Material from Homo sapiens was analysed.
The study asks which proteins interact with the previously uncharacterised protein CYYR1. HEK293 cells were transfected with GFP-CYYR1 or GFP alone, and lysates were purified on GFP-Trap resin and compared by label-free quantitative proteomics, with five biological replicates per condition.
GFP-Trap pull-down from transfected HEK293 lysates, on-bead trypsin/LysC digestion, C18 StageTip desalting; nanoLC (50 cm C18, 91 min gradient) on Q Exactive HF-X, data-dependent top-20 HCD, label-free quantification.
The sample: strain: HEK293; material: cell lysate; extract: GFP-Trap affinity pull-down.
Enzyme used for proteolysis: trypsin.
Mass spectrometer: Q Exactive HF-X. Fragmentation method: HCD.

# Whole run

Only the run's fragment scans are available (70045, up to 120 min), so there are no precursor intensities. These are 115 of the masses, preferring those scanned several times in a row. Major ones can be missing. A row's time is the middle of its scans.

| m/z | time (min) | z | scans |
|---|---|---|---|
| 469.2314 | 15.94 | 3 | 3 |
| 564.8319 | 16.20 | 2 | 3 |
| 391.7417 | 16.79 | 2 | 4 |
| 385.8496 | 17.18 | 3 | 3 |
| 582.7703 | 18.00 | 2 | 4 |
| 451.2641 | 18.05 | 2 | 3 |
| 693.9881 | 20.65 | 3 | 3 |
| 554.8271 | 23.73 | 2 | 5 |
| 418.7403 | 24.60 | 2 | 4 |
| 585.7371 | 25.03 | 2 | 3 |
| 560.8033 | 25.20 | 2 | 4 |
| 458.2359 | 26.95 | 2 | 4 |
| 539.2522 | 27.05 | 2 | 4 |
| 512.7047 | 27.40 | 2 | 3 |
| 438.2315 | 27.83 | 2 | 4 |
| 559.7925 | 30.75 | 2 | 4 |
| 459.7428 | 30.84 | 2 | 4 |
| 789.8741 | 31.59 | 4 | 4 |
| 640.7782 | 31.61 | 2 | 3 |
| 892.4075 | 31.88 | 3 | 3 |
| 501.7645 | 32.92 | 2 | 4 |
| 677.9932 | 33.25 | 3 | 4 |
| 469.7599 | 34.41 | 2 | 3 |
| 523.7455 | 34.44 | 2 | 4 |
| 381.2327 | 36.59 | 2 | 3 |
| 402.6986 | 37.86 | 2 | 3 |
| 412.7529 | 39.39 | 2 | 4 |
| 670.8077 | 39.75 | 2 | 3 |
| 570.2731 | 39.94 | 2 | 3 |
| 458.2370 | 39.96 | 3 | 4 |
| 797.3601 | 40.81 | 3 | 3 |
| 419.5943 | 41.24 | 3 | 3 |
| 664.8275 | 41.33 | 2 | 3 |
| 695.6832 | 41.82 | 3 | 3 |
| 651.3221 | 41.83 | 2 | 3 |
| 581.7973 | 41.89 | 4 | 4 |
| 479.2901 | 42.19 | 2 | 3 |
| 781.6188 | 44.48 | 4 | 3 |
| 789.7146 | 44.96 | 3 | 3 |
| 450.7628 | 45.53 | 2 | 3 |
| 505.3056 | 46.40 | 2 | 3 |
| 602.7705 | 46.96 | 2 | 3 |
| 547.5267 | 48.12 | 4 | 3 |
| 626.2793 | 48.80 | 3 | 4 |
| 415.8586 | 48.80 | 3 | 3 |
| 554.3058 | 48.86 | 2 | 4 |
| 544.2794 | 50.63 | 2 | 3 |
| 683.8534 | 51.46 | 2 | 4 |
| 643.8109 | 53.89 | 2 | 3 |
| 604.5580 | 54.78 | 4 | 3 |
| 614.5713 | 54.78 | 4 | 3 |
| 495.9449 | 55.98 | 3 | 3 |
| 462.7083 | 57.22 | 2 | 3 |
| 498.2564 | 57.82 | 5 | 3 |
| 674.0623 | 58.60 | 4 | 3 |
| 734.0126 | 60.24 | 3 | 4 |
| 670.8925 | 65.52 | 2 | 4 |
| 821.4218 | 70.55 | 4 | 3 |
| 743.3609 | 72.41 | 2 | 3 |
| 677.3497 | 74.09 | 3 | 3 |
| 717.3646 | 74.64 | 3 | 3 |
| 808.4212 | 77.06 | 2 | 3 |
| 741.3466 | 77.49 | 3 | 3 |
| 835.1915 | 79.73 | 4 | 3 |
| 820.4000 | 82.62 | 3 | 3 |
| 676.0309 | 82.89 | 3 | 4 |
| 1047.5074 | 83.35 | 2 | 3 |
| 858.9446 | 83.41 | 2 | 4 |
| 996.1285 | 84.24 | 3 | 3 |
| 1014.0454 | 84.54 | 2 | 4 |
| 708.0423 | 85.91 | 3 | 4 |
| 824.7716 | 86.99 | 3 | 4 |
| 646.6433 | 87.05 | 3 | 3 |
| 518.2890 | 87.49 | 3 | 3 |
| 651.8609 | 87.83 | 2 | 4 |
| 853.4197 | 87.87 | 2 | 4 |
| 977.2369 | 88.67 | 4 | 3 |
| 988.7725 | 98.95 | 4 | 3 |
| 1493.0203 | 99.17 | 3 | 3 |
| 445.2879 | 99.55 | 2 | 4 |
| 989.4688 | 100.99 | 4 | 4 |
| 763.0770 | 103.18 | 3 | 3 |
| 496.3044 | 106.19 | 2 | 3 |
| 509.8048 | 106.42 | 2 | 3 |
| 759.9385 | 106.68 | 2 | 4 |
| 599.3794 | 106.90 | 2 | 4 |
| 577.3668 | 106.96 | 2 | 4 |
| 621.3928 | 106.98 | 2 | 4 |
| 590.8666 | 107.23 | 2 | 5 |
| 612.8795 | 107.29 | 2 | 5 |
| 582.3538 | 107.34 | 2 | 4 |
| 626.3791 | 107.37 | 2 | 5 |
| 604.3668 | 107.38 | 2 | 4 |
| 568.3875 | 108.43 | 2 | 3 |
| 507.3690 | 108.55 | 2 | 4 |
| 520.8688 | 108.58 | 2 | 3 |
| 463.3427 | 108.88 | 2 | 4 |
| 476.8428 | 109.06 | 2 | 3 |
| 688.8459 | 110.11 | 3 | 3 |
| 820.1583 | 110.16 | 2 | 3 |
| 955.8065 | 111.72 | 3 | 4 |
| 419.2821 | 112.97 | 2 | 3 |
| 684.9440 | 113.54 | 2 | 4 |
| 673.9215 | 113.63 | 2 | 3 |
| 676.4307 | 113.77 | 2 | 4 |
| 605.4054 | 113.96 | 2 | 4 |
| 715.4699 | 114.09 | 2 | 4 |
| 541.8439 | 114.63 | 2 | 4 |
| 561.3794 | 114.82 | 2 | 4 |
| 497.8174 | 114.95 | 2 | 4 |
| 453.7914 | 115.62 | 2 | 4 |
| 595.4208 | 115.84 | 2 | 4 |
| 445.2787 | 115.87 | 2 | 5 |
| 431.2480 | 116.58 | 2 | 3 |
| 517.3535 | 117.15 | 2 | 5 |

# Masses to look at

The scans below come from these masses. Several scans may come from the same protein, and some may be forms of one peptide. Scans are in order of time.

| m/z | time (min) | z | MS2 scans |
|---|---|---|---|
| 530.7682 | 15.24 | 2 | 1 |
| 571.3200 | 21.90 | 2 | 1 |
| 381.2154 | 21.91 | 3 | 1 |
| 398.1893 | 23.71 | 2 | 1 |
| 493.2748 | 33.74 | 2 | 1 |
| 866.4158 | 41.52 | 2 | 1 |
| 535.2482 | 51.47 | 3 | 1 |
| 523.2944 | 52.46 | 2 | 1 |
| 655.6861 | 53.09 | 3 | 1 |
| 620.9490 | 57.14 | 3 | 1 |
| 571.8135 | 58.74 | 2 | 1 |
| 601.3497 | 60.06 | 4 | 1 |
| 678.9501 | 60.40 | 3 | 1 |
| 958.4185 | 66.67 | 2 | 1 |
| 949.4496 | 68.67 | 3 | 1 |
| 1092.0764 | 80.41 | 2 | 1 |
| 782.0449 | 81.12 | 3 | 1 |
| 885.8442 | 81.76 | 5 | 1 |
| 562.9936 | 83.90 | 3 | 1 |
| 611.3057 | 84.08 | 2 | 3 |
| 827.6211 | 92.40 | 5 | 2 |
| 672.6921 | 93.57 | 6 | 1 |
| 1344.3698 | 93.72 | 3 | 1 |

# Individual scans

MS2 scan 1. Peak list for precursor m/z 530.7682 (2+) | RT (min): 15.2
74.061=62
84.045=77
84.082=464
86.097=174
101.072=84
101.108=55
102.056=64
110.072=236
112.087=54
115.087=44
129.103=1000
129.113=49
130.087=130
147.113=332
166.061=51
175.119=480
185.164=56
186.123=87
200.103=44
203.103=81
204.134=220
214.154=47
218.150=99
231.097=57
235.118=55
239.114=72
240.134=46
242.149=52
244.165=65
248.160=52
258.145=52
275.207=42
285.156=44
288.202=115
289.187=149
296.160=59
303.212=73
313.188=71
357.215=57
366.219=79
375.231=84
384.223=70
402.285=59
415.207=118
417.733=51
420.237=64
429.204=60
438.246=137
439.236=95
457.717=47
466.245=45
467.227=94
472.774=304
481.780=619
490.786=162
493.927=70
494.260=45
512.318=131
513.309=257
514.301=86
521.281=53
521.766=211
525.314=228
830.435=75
Peptide: LVRSS[+79.9663]PHGK [50%]; or LVRS[+79.9663]SPHGK [10%]
Same sequence; the site is what is uncertain.
Source protein: Crk-like protein (CRKL, P46109), if the peptide is right
Peak assignments, assuming the first: 129.103 y1-H2O; 481.780 prec-H3PO4²⁺; 84.082 immonium K-NH3; 147.113 y1; 110.072 immonium H; 525.314 b5-H3PO4; 204.134 y2; 521.766 prec-H2O²⁺; 86.097 immonium L/I; 438.246 y4; 130.087 y1-NH3; 186.123 y2-H2O; 420.237 y4-H2O; 429.204 b7²⁺; 185.164 a2; 101.108 immonium K; 112.087 immonium R-NH3; 129.113 immonium R; 457.717 b8²⁺

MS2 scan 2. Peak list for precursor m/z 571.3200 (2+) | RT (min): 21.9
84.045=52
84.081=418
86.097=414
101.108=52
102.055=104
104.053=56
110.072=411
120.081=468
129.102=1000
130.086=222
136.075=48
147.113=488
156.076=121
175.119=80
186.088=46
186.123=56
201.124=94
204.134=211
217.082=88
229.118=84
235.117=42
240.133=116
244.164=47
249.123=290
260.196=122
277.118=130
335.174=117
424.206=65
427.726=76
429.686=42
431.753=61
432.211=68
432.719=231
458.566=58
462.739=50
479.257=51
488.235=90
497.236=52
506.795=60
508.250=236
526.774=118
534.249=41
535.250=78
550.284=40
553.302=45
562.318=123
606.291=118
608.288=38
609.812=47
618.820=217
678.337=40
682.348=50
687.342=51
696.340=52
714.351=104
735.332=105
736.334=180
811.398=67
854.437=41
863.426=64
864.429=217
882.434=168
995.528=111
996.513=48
Peptide: ENTVRNPALK [99%]
Source protein: FAD synthase (FLAD1, Q8NFF5)
Peak assignments: 129.102 y1-H2O; 147.113 y1; 84.081 immonium K-NH3; 86.097 immonium L/I; 432.719 b8-H2O²⁺; 130.086 y1-NH3; 864.429 b8-H2O; 882.434 b8; 562.318 prec-H2O²⁺; 260.196 y2; 995.528 b9; 714.351 b6; 102.055 a1; 811.398 b7; 506.795 y9²⁺; 101.108 immonium K; 696.340 b6-H2O; 84.045 immonium E-H2O
Probable second peptide in the scan: FEKEAAEMGK (2+), giving 204.134 y2; 277.118 b2; 335.174 y3; 535.250 y5; 606.291 y6; 735.332 y7; 863.426 y8

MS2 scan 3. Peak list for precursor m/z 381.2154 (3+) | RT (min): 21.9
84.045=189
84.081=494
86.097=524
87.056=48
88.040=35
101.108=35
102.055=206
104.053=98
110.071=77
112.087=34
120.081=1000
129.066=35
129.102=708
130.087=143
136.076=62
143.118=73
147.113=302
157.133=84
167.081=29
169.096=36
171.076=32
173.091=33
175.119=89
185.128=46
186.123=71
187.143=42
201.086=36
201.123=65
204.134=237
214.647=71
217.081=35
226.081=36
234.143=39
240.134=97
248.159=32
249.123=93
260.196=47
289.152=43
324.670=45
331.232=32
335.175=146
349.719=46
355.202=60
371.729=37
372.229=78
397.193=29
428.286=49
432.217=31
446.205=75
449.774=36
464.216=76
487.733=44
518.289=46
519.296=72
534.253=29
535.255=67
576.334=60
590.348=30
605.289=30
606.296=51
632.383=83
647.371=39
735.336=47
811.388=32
Peptide: ENTVRNPALK [99%]
Source protein: FAD synthase (FLAD1, Q8NFF5)
Peak assignments: 129.102 y1-H2O; 86.097 immonium L/I; 84.081 immonium K-NH3; 147.113 y1; 102.055 a1; 84.045 immonium E-H2O; 130.087 y1-NH3; 214.647 y4²⁺; 428.286 y4; 87.056 immonium N; 260.196 y2; 349.719 y6²⁺; 449.774 y8²⁺; 226.081 b2-H2O; 101.108 immonium K; 112.087 immonium R-NH3; 331.232 y3
Probable second peptide in the scan: FEKEAAEMGK (3+), giving 204.134 y2; 335.175 y3; 464.216 y4; 534.253 b4; 535.255 y5; 605.289 b5; 735.336 y7

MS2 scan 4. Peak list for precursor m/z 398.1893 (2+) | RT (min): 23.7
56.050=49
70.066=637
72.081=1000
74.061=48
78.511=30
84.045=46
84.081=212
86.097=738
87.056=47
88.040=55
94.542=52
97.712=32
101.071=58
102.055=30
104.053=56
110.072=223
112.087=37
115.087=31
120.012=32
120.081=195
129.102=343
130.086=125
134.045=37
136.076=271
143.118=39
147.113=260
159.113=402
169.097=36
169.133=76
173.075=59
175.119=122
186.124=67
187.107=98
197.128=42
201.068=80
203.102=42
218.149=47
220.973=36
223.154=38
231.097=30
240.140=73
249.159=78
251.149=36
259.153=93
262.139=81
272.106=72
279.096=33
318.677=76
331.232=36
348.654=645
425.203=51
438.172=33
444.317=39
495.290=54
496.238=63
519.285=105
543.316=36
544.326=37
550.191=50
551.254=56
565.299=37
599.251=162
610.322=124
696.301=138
Peptide: VPCAYDK [99%]
Source protein: Crk-like protein (CRKL, P46109)
Peak assignments: 72.081 immonium V; 348.654 y6²⁺; 70.066 immonium P; 129.102 y1-H2O; 136.076 immonium Y; 147.113 y1; 84.081 immonium K-NH3; 599.251 y5; 696.301 y6; 130.086 y1-NH3; 262.139 y2; 201.068 int(PC); 169.133 a2; 272.106 int(PCA); 496.238 y4; 173.075 int(PC-CO); 88.040 immonium D; 425.203 y3; 197.128 b2; 279.096 int(YD)

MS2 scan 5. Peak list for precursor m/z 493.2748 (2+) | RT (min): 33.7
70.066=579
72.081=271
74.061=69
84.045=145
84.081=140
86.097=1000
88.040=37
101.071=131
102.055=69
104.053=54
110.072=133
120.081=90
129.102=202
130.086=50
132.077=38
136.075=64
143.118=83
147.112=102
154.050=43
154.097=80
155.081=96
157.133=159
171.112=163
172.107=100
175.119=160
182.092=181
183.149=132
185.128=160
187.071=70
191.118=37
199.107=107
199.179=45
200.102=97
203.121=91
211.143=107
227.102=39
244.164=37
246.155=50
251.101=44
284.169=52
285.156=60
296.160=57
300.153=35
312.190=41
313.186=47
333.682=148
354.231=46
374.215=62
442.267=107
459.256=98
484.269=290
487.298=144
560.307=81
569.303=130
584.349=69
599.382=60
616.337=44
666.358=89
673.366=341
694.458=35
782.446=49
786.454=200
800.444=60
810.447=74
Peptide: QALGELQAR [99%]
Source protein: FAD synthase (FLAD1, Q8NFF5)
Peak assignments: 86.097 immonium L/I; 673.366 y6; 484.269 prec-H2O²⁺; 786.454 y7; 182.092 b2-H2O; 175.119 y1; 84.045 immonium E-H2O; 487.298 y4; 101.071 a1; 172.107 a2; 200.102 b2; 102.055 immonium E; 374.215 y3; 296.160 b3-NH3; 246.155 y2; 313.186 b3; 616.337 y5; 300.153 int(LGE)

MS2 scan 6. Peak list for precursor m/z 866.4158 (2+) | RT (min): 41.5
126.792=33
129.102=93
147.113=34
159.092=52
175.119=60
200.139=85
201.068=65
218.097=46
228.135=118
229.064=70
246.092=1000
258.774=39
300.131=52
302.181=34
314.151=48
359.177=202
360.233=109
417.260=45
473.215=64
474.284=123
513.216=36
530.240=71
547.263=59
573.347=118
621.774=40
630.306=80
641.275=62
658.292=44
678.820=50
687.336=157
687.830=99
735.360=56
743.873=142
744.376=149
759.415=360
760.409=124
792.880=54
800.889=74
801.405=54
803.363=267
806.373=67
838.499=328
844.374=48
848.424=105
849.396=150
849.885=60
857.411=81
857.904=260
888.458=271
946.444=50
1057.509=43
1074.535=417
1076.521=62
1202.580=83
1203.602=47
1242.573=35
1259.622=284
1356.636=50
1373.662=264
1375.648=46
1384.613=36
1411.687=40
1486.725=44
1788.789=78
Peptide: MNINGQWEGEVNGRK [99%]
Source protein: Crk-like protein (CRKL, P46109)
Peak assignments: 246.092 b2; 1074.535 y9; 759.415 y7; 1259.622 y11; 888.458 y8; 1373.662 y12; 857.904 prec-NH3²⁺; 359.177 b3; 687.336 y12²⁺; 744.376 y13²⁺+i; 743.873 y13²⁺; 474.284 y4; 573.347 y5; 228.135 int(NI); 360.233 y3; 129.102 y1-H2O; 200.139 int(NI-CO); 1202.580 y10; 857.411 prec-H2O²⁺; 630.306 y11²⁺; 800.889 y14²⁺; 530.240 b5; 229.064 b2-NH3; 473.215 b4; 641.275 b6-NH3; 735.360 y13-NH3²⁺; 159.092 immonium W; 300.131 int(NGQ); 678.820 y12-NH3²⁺; 1356.636 y12-NH3; 844.374 b7; 218.097 a2; 658.292 b6; 1486.725 y13; 1057.509 y9-NH3; 513.216 b5-NH3; 1242.573 y11-NH3; 147.113 y1

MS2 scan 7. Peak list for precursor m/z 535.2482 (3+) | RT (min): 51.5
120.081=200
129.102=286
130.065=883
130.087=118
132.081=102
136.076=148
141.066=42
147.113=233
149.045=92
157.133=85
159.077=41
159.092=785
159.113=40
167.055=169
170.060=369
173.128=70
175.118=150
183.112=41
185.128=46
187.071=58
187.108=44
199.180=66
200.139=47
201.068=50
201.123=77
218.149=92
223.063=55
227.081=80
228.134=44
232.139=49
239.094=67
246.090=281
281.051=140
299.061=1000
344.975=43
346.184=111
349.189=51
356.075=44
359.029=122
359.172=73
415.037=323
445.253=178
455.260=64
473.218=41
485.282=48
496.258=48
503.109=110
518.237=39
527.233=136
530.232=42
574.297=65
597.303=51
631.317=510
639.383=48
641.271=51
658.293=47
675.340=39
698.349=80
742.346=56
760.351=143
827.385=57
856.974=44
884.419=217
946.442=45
Relative to scan 6, the neutral mass is about 128.09 Da lighter. Shared peaks include that scan's b2, b3, b4, b5 and b6. Moved by the same mass: that scan's y3 to 232.139 (y2 here), y4 to 346.184 (y3 here), y5 to 445.253 (y4 here), y7 to 631.317 (y6 here), y8 to 760.351 (y7 here).
Peptide: MNINGQWEGEVNGR [99%]
Source protein: Crk-like protein (CRKL, P46109)
Peak assignments: 159.092 immonium W; 631.317 y6; 246.090 b2; 445.253 y4; 175.118 y1; 760.351 y7; 346.184 y3; 359.172 b3; 574.297 y5; 742.346 y7-H2O; 641.271 b6-NH3; 232.139 y2; 658.293 b6; 946.442 y8; 530.232 b5; 473.218 b4

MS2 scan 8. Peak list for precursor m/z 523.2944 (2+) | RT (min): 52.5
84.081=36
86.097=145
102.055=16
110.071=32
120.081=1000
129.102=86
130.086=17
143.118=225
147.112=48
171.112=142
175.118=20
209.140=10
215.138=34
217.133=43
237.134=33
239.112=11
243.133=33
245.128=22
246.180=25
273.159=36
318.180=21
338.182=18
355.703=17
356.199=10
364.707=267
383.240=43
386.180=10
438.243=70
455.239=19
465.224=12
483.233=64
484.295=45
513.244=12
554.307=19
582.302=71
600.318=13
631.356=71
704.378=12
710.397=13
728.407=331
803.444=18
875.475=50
Peptide: GLFPFTHVK [99%]
Source protein: Crk-like protein (CRKL, P46109)
Peak assignments: 120.081 immonium F; 728.407 y6; 364.707 y6²⁺; 143.118 a2; 86.097 immonium L/I; 171.112 b2; 129.102 y1-H2O; 582.302 int(PFTHV); 631.356 y5; 438.243 y7²⁺; 483.233 int(PFTH); 875.475 y7; 147.112 y1; 383.240 y3; 217.133 int(FP-CO); 84.081 immonium K-NH3; 237.134 int(HV); 110.071 immonium H; 246.180 y2; 245.128 int(FP); 318.180 b3; 338.182 int(THV); 130.086 y1-NH3; 355.703 y6-H2O²⁺; 710.397 y6-H2O; 239.112 int(TH); 386.180 int(FTH); 209.140 int(HV-CO)

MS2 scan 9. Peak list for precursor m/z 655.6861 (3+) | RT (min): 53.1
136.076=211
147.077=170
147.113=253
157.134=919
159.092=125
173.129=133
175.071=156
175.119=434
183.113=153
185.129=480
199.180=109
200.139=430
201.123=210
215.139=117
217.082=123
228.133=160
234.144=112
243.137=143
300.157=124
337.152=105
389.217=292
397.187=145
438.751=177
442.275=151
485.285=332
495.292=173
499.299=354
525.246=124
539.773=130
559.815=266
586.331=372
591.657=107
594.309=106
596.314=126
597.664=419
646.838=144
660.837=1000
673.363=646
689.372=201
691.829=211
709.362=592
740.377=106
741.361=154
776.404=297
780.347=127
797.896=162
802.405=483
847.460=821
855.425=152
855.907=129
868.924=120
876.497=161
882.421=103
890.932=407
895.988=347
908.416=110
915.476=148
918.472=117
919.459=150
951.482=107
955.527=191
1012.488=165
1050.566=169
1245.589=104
Peptide: SSPPLRTPDVLESSGPAVR [99%]
Source protein: Ribosomal protein S6 kinase alpha-4 (RPS6KA4, O75676)
Peak assignments: 847.460 y16²⁺; 673.363 y7; 802.405 y8; 175.119 y1; 597.664 y17³⁺; 586.331 y6; 499.299 y5; 895.988 y17²⁺; 147.077 a2; 1050.566 b10; 175.071 b2; 442.275 y4; 915.476 y9; 646.838 b12²⁺; 951.482 b9

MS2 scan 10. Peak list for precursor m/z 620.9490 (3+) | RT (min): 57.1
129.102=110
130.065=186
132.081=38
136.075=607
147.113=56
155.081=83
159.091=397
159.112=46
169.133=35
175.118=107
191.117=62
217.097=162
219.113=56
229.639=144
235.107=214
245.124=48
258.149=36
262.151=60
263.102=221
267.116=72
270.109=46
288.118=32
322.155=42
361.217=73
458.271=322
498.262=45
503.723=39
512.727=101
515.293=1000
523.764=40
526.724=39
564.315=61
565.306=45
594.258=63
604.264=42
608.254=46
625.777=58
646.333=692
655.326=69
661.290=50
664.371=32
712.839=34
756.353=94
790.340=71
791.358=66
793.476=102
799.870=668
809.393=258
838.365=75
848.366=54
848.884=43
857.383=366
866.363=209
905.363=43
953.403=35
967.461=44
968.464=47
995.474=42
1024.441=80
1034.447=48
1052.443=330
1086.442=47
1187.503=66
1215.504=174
Peptide: FDSSDRSAWYMGPVSR [99%]
Source protein: Crk-like protein (CRKL, P46109)
Peak assignments: 515.293 y5; 646.333 y6; 799.870 y14²⁺; 136.075 immonium Y; 159.091 immonium W; 857.383 y15²⁺; 1052.443 b9; 458.271 y4; 809.393 y7; 263.102 b2; 235.107 a2; 866.363 b8; 1215.504 b10; 229.639 y4²⁺; 175.118 y1; 756.353 y13²⁺; 155.081 int(GP); 1024.441 a9; 838.365 a8; 361.217 y3; 655.326 y11²⁺; 1187.503 a10; 262.151 y2; 245.124 y2-NH3; 608.254 b10²⁺; 498.262 y5-NH3; 995.474 y8; 526.724 b9²⁺; 258.149 y5²⁺; 712.839 y12²⁺

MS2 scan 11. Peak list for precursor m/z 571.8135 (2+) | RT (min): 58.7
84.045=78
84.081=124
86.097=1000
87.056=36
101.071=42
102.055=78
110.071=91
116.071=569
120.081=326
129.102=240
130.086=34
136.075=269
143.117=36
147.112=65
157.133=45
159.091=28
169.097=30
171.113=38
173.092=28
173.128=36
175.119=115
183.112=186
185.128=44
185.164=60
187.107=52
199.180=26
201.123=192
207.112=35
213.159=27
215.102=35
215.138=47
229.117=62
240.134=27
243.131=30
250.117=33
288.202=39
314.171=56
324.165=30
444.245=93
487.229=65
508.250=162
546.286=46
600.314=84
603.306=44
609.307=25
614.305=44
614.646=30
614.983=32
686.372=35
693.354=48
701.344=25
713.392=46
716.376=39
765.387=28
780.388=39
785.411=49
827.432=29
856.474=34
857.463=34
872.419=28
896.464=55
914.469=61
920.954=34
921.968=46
Peptide: VSHYIINSLP [99%]
Source protein: Crk-like protein (CRKL, P46109)
Peak assignments: 86.097 immonium L/I; 116.071 y1; 136.075 immonium Y; 201.123 int(SL); 183.112 int(SL-H2O); 110.071 immonium H; 600.314 b5; 487.229 b4; 914.469 b8; 896.464 b8-H2O; 187.107 b2; 713.392 b6; 173.128 int(SL-CO); 87.056 immonium N; 324.165 b3; 169.097 b2-H2O; 827.432 b7

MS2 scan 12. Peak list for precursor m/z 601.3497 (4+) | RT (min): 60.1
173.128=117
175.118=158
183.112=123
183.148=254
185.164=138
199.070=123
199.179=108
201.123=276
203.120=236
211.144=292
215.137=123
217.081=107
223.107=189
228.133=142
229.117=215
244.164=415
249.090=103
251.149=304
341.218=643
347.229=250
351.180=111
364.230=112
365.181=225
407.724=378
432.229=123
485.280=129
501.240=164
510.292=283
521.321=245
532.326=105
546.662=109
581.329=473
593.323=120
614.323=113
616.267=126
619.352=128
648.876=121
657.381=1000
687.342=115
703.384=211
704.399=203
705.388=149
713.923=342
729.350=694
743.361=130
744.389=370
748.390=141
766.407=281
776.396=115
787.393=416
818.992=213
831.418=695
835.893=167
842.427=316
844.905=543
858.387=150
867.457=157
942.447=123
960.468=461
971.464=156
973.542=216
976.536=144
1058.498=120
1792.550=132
Peptide: IHISVSEPIIPFRETITKPPK [90%]
Source protein: Elongation factor-like GTPase 1 (EFL1, Q7Z2Z2)
Peak assignments: 657.381 y11²⁺; 341.218 y3; 244.164 y2; 713.923 y12²⁺; 251.149 b2; 766.407 b7; 818.992 y14²⁺; 976.536 b9; 748.390 b7-H2O; 619.352 b6-H2O; 432.229 b8²⁺; 648.876 y11-NH3²⁺; 364.230 b3; 532.326 b5-H2O
Probable second peptide in the scan: IDTRNELESYAYSLK (3+), giving 229.117 b2; 347.229 y3; 510.292 y4; 581.329 y5; 729.350 b6; 744.389 y6; 831.418 y7; 960.468 y8

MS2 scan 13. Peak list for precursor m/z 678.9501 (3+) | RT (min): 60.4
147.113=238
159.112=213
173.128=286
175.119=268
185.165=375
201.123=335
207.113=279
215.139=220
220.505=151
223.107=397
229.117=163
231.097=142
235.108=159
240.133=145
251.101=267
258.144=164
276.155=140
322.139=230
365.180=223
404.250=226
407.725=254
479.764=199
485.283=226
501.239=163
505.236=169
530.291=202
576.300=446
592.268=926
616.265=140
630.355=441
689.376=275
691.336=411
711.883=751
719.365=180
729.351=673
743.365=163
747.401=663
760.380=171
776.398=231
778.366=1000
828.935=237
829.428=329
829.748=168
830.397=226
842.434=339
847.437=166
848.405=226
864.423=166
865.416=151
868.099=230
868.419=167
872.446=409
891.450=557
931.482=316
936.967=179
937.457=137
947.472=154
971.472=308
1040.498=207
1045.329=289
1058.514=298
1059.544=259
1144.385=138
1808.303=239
Peptide: DSSTC[+119.0041]PGDYVLSVSENSR [35%]
Source protein: Crk-like protein (CRKL, P46109), if the peptide is right
Peak assignments: 778.366 y7; 592.268 y5; 891.450 y8; 691.336 y6; 1045.329 b9; 175.119 y1; 505.236 y4; 1144.385 b10

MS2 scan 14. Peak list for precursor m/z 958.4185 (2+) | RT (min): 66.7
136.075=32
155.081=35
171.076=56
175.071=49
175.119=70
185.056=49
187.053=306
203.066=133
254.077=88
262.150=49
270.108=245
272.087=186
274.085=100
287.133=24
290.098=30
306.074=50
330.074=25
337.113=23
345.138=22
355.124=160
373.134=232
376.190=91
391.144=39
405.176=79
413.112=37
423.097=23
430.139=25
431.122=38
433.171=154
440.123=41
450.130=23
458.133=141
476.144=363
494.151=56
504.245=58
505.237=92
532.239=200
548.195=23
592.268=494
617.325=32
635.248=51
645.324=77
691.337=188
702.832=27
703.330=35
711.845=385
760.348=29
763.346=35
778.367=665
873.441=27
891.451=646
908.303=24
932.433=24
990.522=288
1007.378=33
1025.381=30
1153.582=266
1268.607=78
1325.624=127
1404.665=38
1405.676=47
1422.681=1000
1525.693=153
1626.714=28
Peptide: DSSTCPGDYVLSVSENSR [99%]
Source protein: Crk-like protein (CRKL, P46109)
Peak assignments: 1422.681 y13; 778.367 y7; 891.451 y8; 592.268 y5; 711.845 y13²⁺; 476.144 b5-H2O; 990.522 y9; 1153.582 y10; 270.108 int(PGD); 373.134 b4-H2O; 532.239 int(PGDYV); 691.337 y6; 272.087 b3-H2O; 433.171 int(PGDY); 1525.693 y14; 203.066 b2; 1325.624 y12; 505.237 y4; 376.190 y3; 1268.607 y11; 645.324 int(PGDYVL); 175.119 y1; 494.151 b5; 175.071 a2; 262.150 y2; 185.056 b2-H2O; 1405.676 y13-NH3; 391.144 b4; 1404.665 y13-H2O; 763.346 y14²⁺; 155.081 int(PG); 703.330 y13-NH3²⁺; 1007.378 b10-H2O; 136.075 immonium Y; 1025.381 b10; 290.098 b3; 760.348 y7-H2O; 1626.714 y15; 873.441 y8-H2O; 702.832 y13-H2O²⁺; 908.303 b9-H2O

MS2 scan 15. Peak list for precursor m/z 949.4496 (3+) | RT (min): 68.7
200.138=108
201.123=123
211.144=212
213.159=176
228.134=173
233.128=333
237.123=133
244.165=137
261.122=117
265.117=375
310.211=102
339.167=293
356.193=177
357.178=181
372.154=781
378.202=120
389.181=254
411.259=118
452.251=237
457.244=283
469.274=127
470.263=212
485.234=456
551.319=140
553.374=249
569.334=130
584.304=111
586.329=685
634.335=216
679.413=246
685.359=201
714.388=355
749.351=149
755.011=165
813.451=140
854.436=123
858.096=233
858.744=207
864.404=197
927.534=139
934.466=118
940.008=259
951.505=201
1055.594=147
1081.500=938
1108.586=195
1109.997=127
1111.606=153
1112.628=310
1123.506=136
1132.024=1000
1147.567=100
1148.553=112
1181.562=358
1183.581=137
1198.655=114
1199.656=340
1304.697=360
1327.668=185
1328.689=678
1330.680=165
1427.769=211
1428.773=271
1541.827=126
Peptide: [-17.0265]-QYPLVTPNEERNVMEEGKDFQPSR [90%]
Source protein: Coatomer subunit beta' (COPB2, P35606)
Peak assignments: 1132.024 y19²⁺; 1081.500 y18²⁺; 372.154 b3; 485.234 b4; 1181.562 y20²⁺; 457.244 a4; 634.335 y5; 685.359 b6; 749.351 y6; 1123.506 y19-NH3²⁺; 411.259 int(PLVT); 934.466 y8; 584.304 b5; 310.211 int(PLV)

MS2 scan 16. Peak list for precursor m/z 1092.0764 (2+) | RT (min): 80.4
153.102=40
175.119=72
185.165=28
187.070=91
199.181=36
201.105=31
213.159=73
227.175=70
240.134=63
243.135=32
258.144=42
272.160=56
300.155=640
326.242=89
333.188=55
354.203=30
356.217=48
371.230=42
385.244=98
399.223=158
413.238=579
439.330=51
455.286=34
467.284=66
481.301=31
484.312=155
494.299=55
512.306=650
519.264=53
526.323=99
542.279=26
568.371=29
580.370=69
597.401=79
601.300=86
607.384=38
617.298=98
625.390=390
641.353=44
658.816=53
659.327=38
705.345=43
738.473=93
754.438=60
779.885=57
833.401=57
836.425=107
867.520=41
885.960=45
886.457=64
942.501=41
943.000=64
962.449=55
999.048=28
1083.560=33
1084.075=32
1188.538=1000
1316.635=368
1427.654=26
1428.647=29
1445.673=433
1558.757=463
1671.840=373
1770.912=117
Peptide: GEILVIIEKPEEQWWSAR [99%]
Source protein: Crk-like protein (CRKL, P46109)
Peak assignments: 1188.538 y9; 512.306 b5; 300.155 b3; 413.238 b4; 1558.757 y12; 1445.673 y11; 625.390 b6; 1671.840 y13; 1316.635 y10; 484.312 a5; 1770.912 y14; 836.425 y13²⁺; 385.244 a4; 738.473 b7; 187.070 b2; 326.242 int(ILV); 213.159 int(LV); 175.119 y1; 227.175 int(IL); 886.457 y14²⁺+i; 943.000 y15²⁺+i; 240.134 int(EK-H2O); 833.401 y6; 779.885 y12²⁺; 272.160 a3; 962.449 y7; 333.188 y3; 494.299 b5-H2O; 519.264 y4; 658.816 y10²⁺; 439.330 int(ILVI); 356.217 int(EIL); 885.960 y14²⁺; 705.345 y5; 371.230 int(IEK); 258.144 int(EK); 942.501 y15²⁺; 867.520 b8; 607.384 b6-H2O; 199.181 int(IL-CO); 455.286 int(EILV); 1083.560 prec-NH3²⁺; 243.135 int(EI); 1428.647 y11-NH3; 185.165 int(LV-CO); 999.048 y16²⁺; 1427.654 y11-H2O

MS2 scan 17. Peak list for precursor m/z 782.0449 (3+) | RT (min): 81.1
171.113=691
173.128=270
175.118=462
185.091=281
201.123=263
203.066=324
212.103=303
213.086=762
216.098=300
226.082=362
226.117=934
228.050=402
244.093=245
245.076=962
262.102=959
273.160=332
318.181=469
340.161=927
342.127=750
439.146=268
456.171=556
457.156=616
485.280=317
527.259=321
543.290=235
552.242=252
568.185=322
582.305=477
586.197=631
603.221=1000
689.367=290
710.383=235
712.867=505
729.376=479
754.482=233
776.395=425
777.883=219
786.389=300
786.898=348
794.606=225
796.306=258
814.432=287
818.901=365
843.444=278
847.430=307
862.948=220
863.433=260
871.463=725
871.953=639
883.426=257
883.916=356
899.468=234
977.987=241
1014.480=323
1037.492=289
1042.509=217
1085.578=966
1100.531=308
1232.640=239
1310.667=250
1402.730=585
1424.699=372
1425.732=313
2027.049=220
Peptide: GLFPFTHVKIFDPQNPDENE [90%]
Source protein: Crk-like protein (CRKL, P46109)
Peak assignments: 603.221 y5; 245.076 y2-NH3; 262.102 y2; 340.161 int(PQN); 342.127 int(PDE); 871.463 b15²⁺; 171.113 b2; 586.197 y5-NH3; 1402.730 b12; 456.171 int(NPDE); 582.305 int(PFTHV); 318.181 b3; 814.432 b14²⁺; 552.242 int(PQNPD); 244.093 y2-H2O; 899.468 b8; 862.948 b15-NH3²⁺

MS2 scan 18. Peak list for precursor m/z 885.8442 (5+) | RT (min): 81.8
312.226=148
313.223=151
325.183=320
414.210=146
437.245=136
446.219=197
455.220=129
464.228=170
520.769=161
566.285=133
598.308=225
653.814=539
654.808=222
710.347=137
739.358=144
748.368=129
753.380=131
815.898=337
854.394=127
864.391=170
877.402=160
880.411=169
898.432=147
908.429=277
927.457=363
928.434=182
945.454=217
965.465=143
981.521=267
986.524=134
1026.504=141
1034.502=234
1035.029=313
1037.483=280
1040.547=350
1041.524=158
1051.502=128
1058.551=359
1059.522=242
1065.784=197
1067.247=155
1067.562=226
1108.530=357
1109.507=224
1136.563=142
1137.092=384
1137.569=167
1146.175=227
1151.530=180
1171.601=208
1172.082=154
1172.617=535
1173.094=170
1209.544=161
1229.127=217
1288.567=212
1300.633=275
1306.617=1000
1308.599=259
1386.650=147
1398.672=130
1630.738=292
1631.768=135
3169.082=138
Peptide: IHYLDTTTLIEPAPRYPSPPMGSVSAPNLPTAEDNLEYVR [90%]
Source protein: Crk-like protein (CRKL, P46109)
Peak assignments: 1306.617 y11; 653.814 y11²⁺; 927.457 b8-H2O; 1058.551 b9; 1108.530 y9; 1040.547 b29³⁺; 815.898 y14²⁺; 325.183 int(PNL); 1035.029 b18²⁺; 1037.483 y8; 908.429 y7; 945.454 b8; 446.219 y7-NH3²⁺; 464.228 b8-H2O²⁺; 1209.544 y10; 520.769 b9-H2O²⁺; 414.210 b3; 1026.504 b18-NH3²⁺; 710.347 y12²⁺; 437.245 y3; 566.285 y4

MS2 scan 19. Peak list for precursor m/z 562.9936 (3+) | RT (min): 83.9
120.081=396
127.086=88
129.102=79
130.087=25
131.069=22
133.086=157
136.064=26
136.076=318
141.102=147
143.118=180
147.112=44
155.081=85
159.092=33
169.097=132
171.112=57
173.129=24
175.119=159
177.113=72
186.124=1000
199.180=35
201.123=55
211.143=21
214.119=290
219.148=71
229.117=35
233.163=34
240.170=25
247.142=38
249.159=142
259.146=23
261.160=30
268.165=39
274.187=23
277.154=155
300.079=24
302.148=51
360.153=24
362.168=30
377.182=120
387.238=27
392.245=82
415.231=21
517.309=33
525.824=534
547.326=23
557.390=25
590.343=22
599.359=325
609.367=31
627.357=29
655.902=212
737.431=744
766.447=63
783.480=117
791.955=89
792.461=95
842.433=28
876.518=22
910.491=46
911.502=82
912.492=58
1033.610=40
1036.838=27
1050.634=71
Peptide: NVYLFPGIPELLRR [99%]
Source protein: FAD synthase (FLAD1, Q8NFF5)
Peak assignments: 186.124 a2; 737.431 y12²⁺; 525.824 y9²⁺; 120.081 immonium F; 599.359 y10²⁺; 136.076 immonium Y; 214.119 b2; 655.902 y11²⁺; 143.118 int(GI-CO); 175.119 y1; 277.154 int(YL); 249.159 int(YL-CO); 377.182 b3; 783.480 y6; 127.086 int(PG-CO); 155.081 int(PG); 392.245 y6²⁺; 1050.634 y9; 171.112 int(GI); 302.148 int(FPG); 1033.610 y9-NH3; 268.165 int(PGI); 233.163 int(LF-CO); 517.309 y9-NH3²⁺; 261.160 int(LF); 557.390 y4; 360.153 b3-NH3; 415.231 int(LFPG); 211.143 int(IP)

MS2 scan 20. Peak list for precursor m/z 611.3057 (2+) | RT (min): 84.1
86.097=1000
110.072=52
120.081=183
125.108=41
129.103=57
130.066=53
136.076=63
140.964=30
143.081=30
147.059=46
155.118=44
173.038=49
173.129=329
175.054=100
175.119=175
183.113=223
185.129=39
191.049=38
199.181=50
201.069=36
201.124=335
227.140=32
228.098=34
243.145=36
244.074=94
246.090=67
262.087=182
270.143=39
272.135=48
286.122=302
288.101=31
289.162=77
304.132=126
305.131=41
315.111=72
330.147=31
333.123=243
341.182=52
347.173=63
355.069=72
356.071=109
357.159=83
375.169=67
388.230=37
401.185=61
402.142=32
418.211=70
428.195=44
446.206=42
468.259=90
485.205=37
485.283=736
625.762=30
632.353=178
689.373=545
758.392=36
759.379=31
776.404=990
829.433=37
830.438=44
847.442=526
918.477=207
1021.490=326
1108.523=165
Peptide: no confident match

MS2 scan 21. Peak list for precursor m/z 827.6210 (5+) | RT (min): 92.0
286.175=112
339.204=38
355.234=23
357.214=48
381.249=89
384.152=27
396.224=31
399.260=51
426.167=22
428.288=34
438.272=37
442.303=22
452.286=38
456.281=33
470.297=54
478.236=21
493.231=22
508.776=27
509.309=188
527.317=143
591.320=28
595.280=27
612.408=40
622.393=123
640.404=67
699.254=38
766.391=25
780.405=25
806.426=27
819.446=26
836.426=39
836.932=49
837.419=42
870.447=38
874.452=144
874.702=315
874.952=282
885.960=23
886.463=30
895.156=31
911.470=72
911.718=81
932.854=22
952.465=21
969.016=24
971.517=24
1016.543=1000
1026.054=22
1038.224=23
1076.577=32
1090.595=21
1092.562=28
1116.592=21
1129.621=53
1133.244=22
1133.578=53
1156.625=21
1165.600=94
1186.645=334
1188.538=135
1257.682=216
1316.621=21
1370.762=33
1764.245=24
Relative to scan 16, the neutral mass is about 1950.93 Da heavier. The peaks in common include that scan's y9, y13²⁺ and y14²⁺.
Peptide: TLYDFPGNDAEDLPFKKGEILVIIEKPEEQWWSAR [90%]
Source protein: Crk-like protein (CRKL, P46109)
Peak assignments: 1188.538 y9; 1165.600 y30³⁺; 1133.578 y29³⁺+i; 836.932 y13²⁺+i; 836.426 y13²⁺; 895.156 y22³⁺; 886.463 y14²⁺+i; 885.960 y14²⁺; 932.854 y23³⁺; 1133.244 y29³⁺; 493.231 b4
Probable second peptide in the scan: AITIAGIPQSIIECVK (2+), giving 286.175 b3; 399.260 b4; 470.297 b5; 527.317 b6; 640.404 b7; 1016.543 y9; 1129.621 y10; 1186.645 y11; 1257.682 y12; 1370.762 y13

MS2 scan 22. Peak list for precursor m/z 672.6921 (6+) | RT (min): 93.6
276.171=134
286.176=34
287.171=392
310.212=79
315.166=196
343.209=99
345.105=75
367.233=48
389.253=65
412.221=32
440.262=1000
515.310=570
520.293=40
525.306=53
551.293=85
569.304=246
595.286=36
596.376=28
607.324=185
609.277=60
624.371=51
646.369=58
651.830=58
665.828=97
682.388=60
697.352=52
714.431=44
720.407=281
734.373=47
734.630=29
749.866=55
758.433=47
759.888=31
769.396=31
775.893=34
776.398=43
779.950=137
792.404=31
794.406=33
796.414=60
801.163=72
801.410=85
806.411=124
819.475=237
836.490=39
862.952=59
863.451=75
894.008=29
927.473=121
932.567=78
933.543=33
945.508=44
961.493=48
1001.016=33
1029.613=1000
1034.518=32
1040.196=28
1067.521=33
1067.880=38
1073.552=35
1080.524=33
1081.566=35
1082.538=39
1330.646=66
Peptide: FKIGDQEFDHLPALLEFYKIHYLDTTTLIEPAPR [90%]
Source protein: Crk-like protein (CRKL, P46109)
Peak assignments: 440.262 y4; 569.304 y5; 607.324 y11²⁺; 276.171 b2; 806.411 b14²⁺; 927.473 b16²⁺; 343.209 y3; 665.828 b11²⁺; 551.293 y5-H2O; 863.451 b15²⁺+i; 1330.646 b11; 389.253 b3; 609.277 b10²⁺; 682.388 y6; 862.952 b15²⁺; 749.866 b13²⁺; 1082.538 b18²⁺; 1001.016 b17²⁺
Probable second peptide in the scan: SGGLPLVLSMLTR (2+), giving 315.166 b4; 412.221 b5; 520.293 y4; 525.306 b6; 624.371 b7; 720.407 y6; 819.475 y7; 1029.613 y9

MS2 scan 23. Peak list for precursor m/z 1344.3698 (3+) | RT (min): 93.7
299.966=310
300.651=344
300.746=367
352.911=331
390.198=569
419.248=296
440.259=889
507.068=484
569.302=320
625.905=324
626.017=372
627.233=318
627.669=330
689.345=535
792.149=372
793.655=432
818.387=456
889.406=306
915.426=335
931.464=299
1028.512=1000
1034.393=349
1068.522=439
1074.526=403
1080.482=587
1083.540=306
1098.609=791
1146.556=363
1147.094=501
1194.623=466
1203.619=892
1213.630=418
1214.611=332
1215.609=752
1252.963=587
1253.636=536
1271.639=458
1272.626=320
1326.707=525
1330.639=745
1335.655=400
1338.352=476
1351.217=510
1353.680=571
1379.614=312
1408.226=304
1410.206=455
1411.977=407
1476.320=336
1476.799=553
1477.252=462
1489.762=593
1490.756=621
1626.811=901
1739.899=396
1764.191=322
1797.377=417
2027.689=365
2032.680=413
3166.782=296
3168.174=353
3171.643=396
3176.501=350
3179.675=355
The same neutral mass as scan 22, at another charge and at about the same time. Recurring here: scan 22's b11, y4 and y5.
Peptide: FKIGDQEFDHLPALLEFYKIHYLDTTTLIEPAPR [90%]
Source protein: Crk-like protein (CRKL, P46109)
Peak assignments: 1626.811 y14; 440.259 y4; 1098.609 y10; 1330.639 b11; 1490.756 y13+i; 1489.762 y13; 1080.482 b9; 390.198 int(LEF); 689.345 b6; 1326.707 y12; 1351.217 y23²⁺; 1338.352 prec-H2O³⁺; 1194.623 b20-NH3²⁺; 1271.639 b21²⁺; 818.387 b7; 1213.630 y11; 1739.899 y15; 1146.556 b19²⁺; 1476.320 y25²⁺; 569.302 y5

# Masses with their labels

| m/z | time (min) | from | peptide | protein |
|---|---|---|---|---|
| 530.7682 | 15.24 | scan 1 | LVRSS[+79.9663]PHGK (only a guess) | CRKL, if the peptide is right |
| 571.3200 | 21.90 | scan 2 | ENTVRNPALK | FLAD1 |
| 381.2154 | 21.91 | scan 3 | ENTVRNPALK | FLAD1 |
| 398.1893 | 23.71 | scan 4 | VPCAYDK | CRKL |
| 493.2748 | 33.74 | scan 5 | QALGELQAR | FLAD1 |
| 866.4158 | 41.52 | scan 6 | MNINGQWEGEVNGRK | CRKL |
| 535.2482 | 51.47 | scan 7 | MNINGQWEGEVNGR | CRKL |
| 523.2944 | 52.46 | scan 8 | GLFPFTHVK | CRKL |
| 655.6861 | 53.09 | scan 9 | SSPPLRTPDVLESSGPAVR | RPS6KA4 |
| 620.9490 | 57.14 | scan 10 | FDSSDRSAWYMGPVSR | CRKL |
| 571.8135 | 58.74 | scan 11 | VSHYIINSLP | CRKL |
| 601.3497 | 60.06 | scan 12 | IHISVSEPIIPFRETITKPPK | EFL1 |
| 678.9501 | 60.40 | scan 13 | DSSTC[+119.0041]PGDYVLSVSENSR (only a guess) | CRKL, if the peptide is right |
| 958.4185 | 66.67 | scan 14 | DSSTCPGDYVLSVSENSR | CRKL |
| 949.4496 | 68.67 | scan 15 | [-17.0265]-QYPLVTPNEERNVMEEGKDFQPSR | COPB2 |
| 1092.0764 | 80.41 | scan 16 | GEILVIIEKPEEQWWSAR | CRKL |
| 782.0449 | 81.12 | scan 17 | GLFPFTHVKIFDPQNPDENE | CRKL |
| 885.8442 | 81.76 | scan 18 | IHYLDTTTLIEPAPRYPSPPMGSVSAPNLPTAEDNLEYVR | CRKL |
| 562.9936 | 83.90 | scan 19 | NVYLFPGIPELLRR | FLAD1 |
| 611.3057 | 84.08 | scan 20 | unlabelled | - |
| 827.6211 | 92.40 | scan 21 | TLYDFPGNDAEDLPFKKGEILVIIEKPEEQWWSAR | CRKL |
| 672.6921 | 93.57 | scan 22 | FKIGDQEFDHLPALLEFYKIHYLDTTTLIEPAPR | CRKL |
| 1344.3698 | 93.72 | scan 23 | FKIGDQEFDHLPALLEFYKIHYLDTTTLIEPAPR | CRKL |

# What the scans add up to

- Scans 2, 3, 5 and 19: 3 peptides of FAD synthase (FLAD1, Q8NFF5). These scans cover residues 250-263, 469-477 and 551-560 of its 587 residues.
- Scans 4, 6, 7, 8, 10, 11, 14, 16, 17, 18, 21, 22 and 23: 12 peptides of Crk-like protein (CRKL, P46109). These scans cover residues 6-21, 40-67, 71-164, 247-253 and 269-303 of its 303 residues. Scans 1 and 13 may belong here too.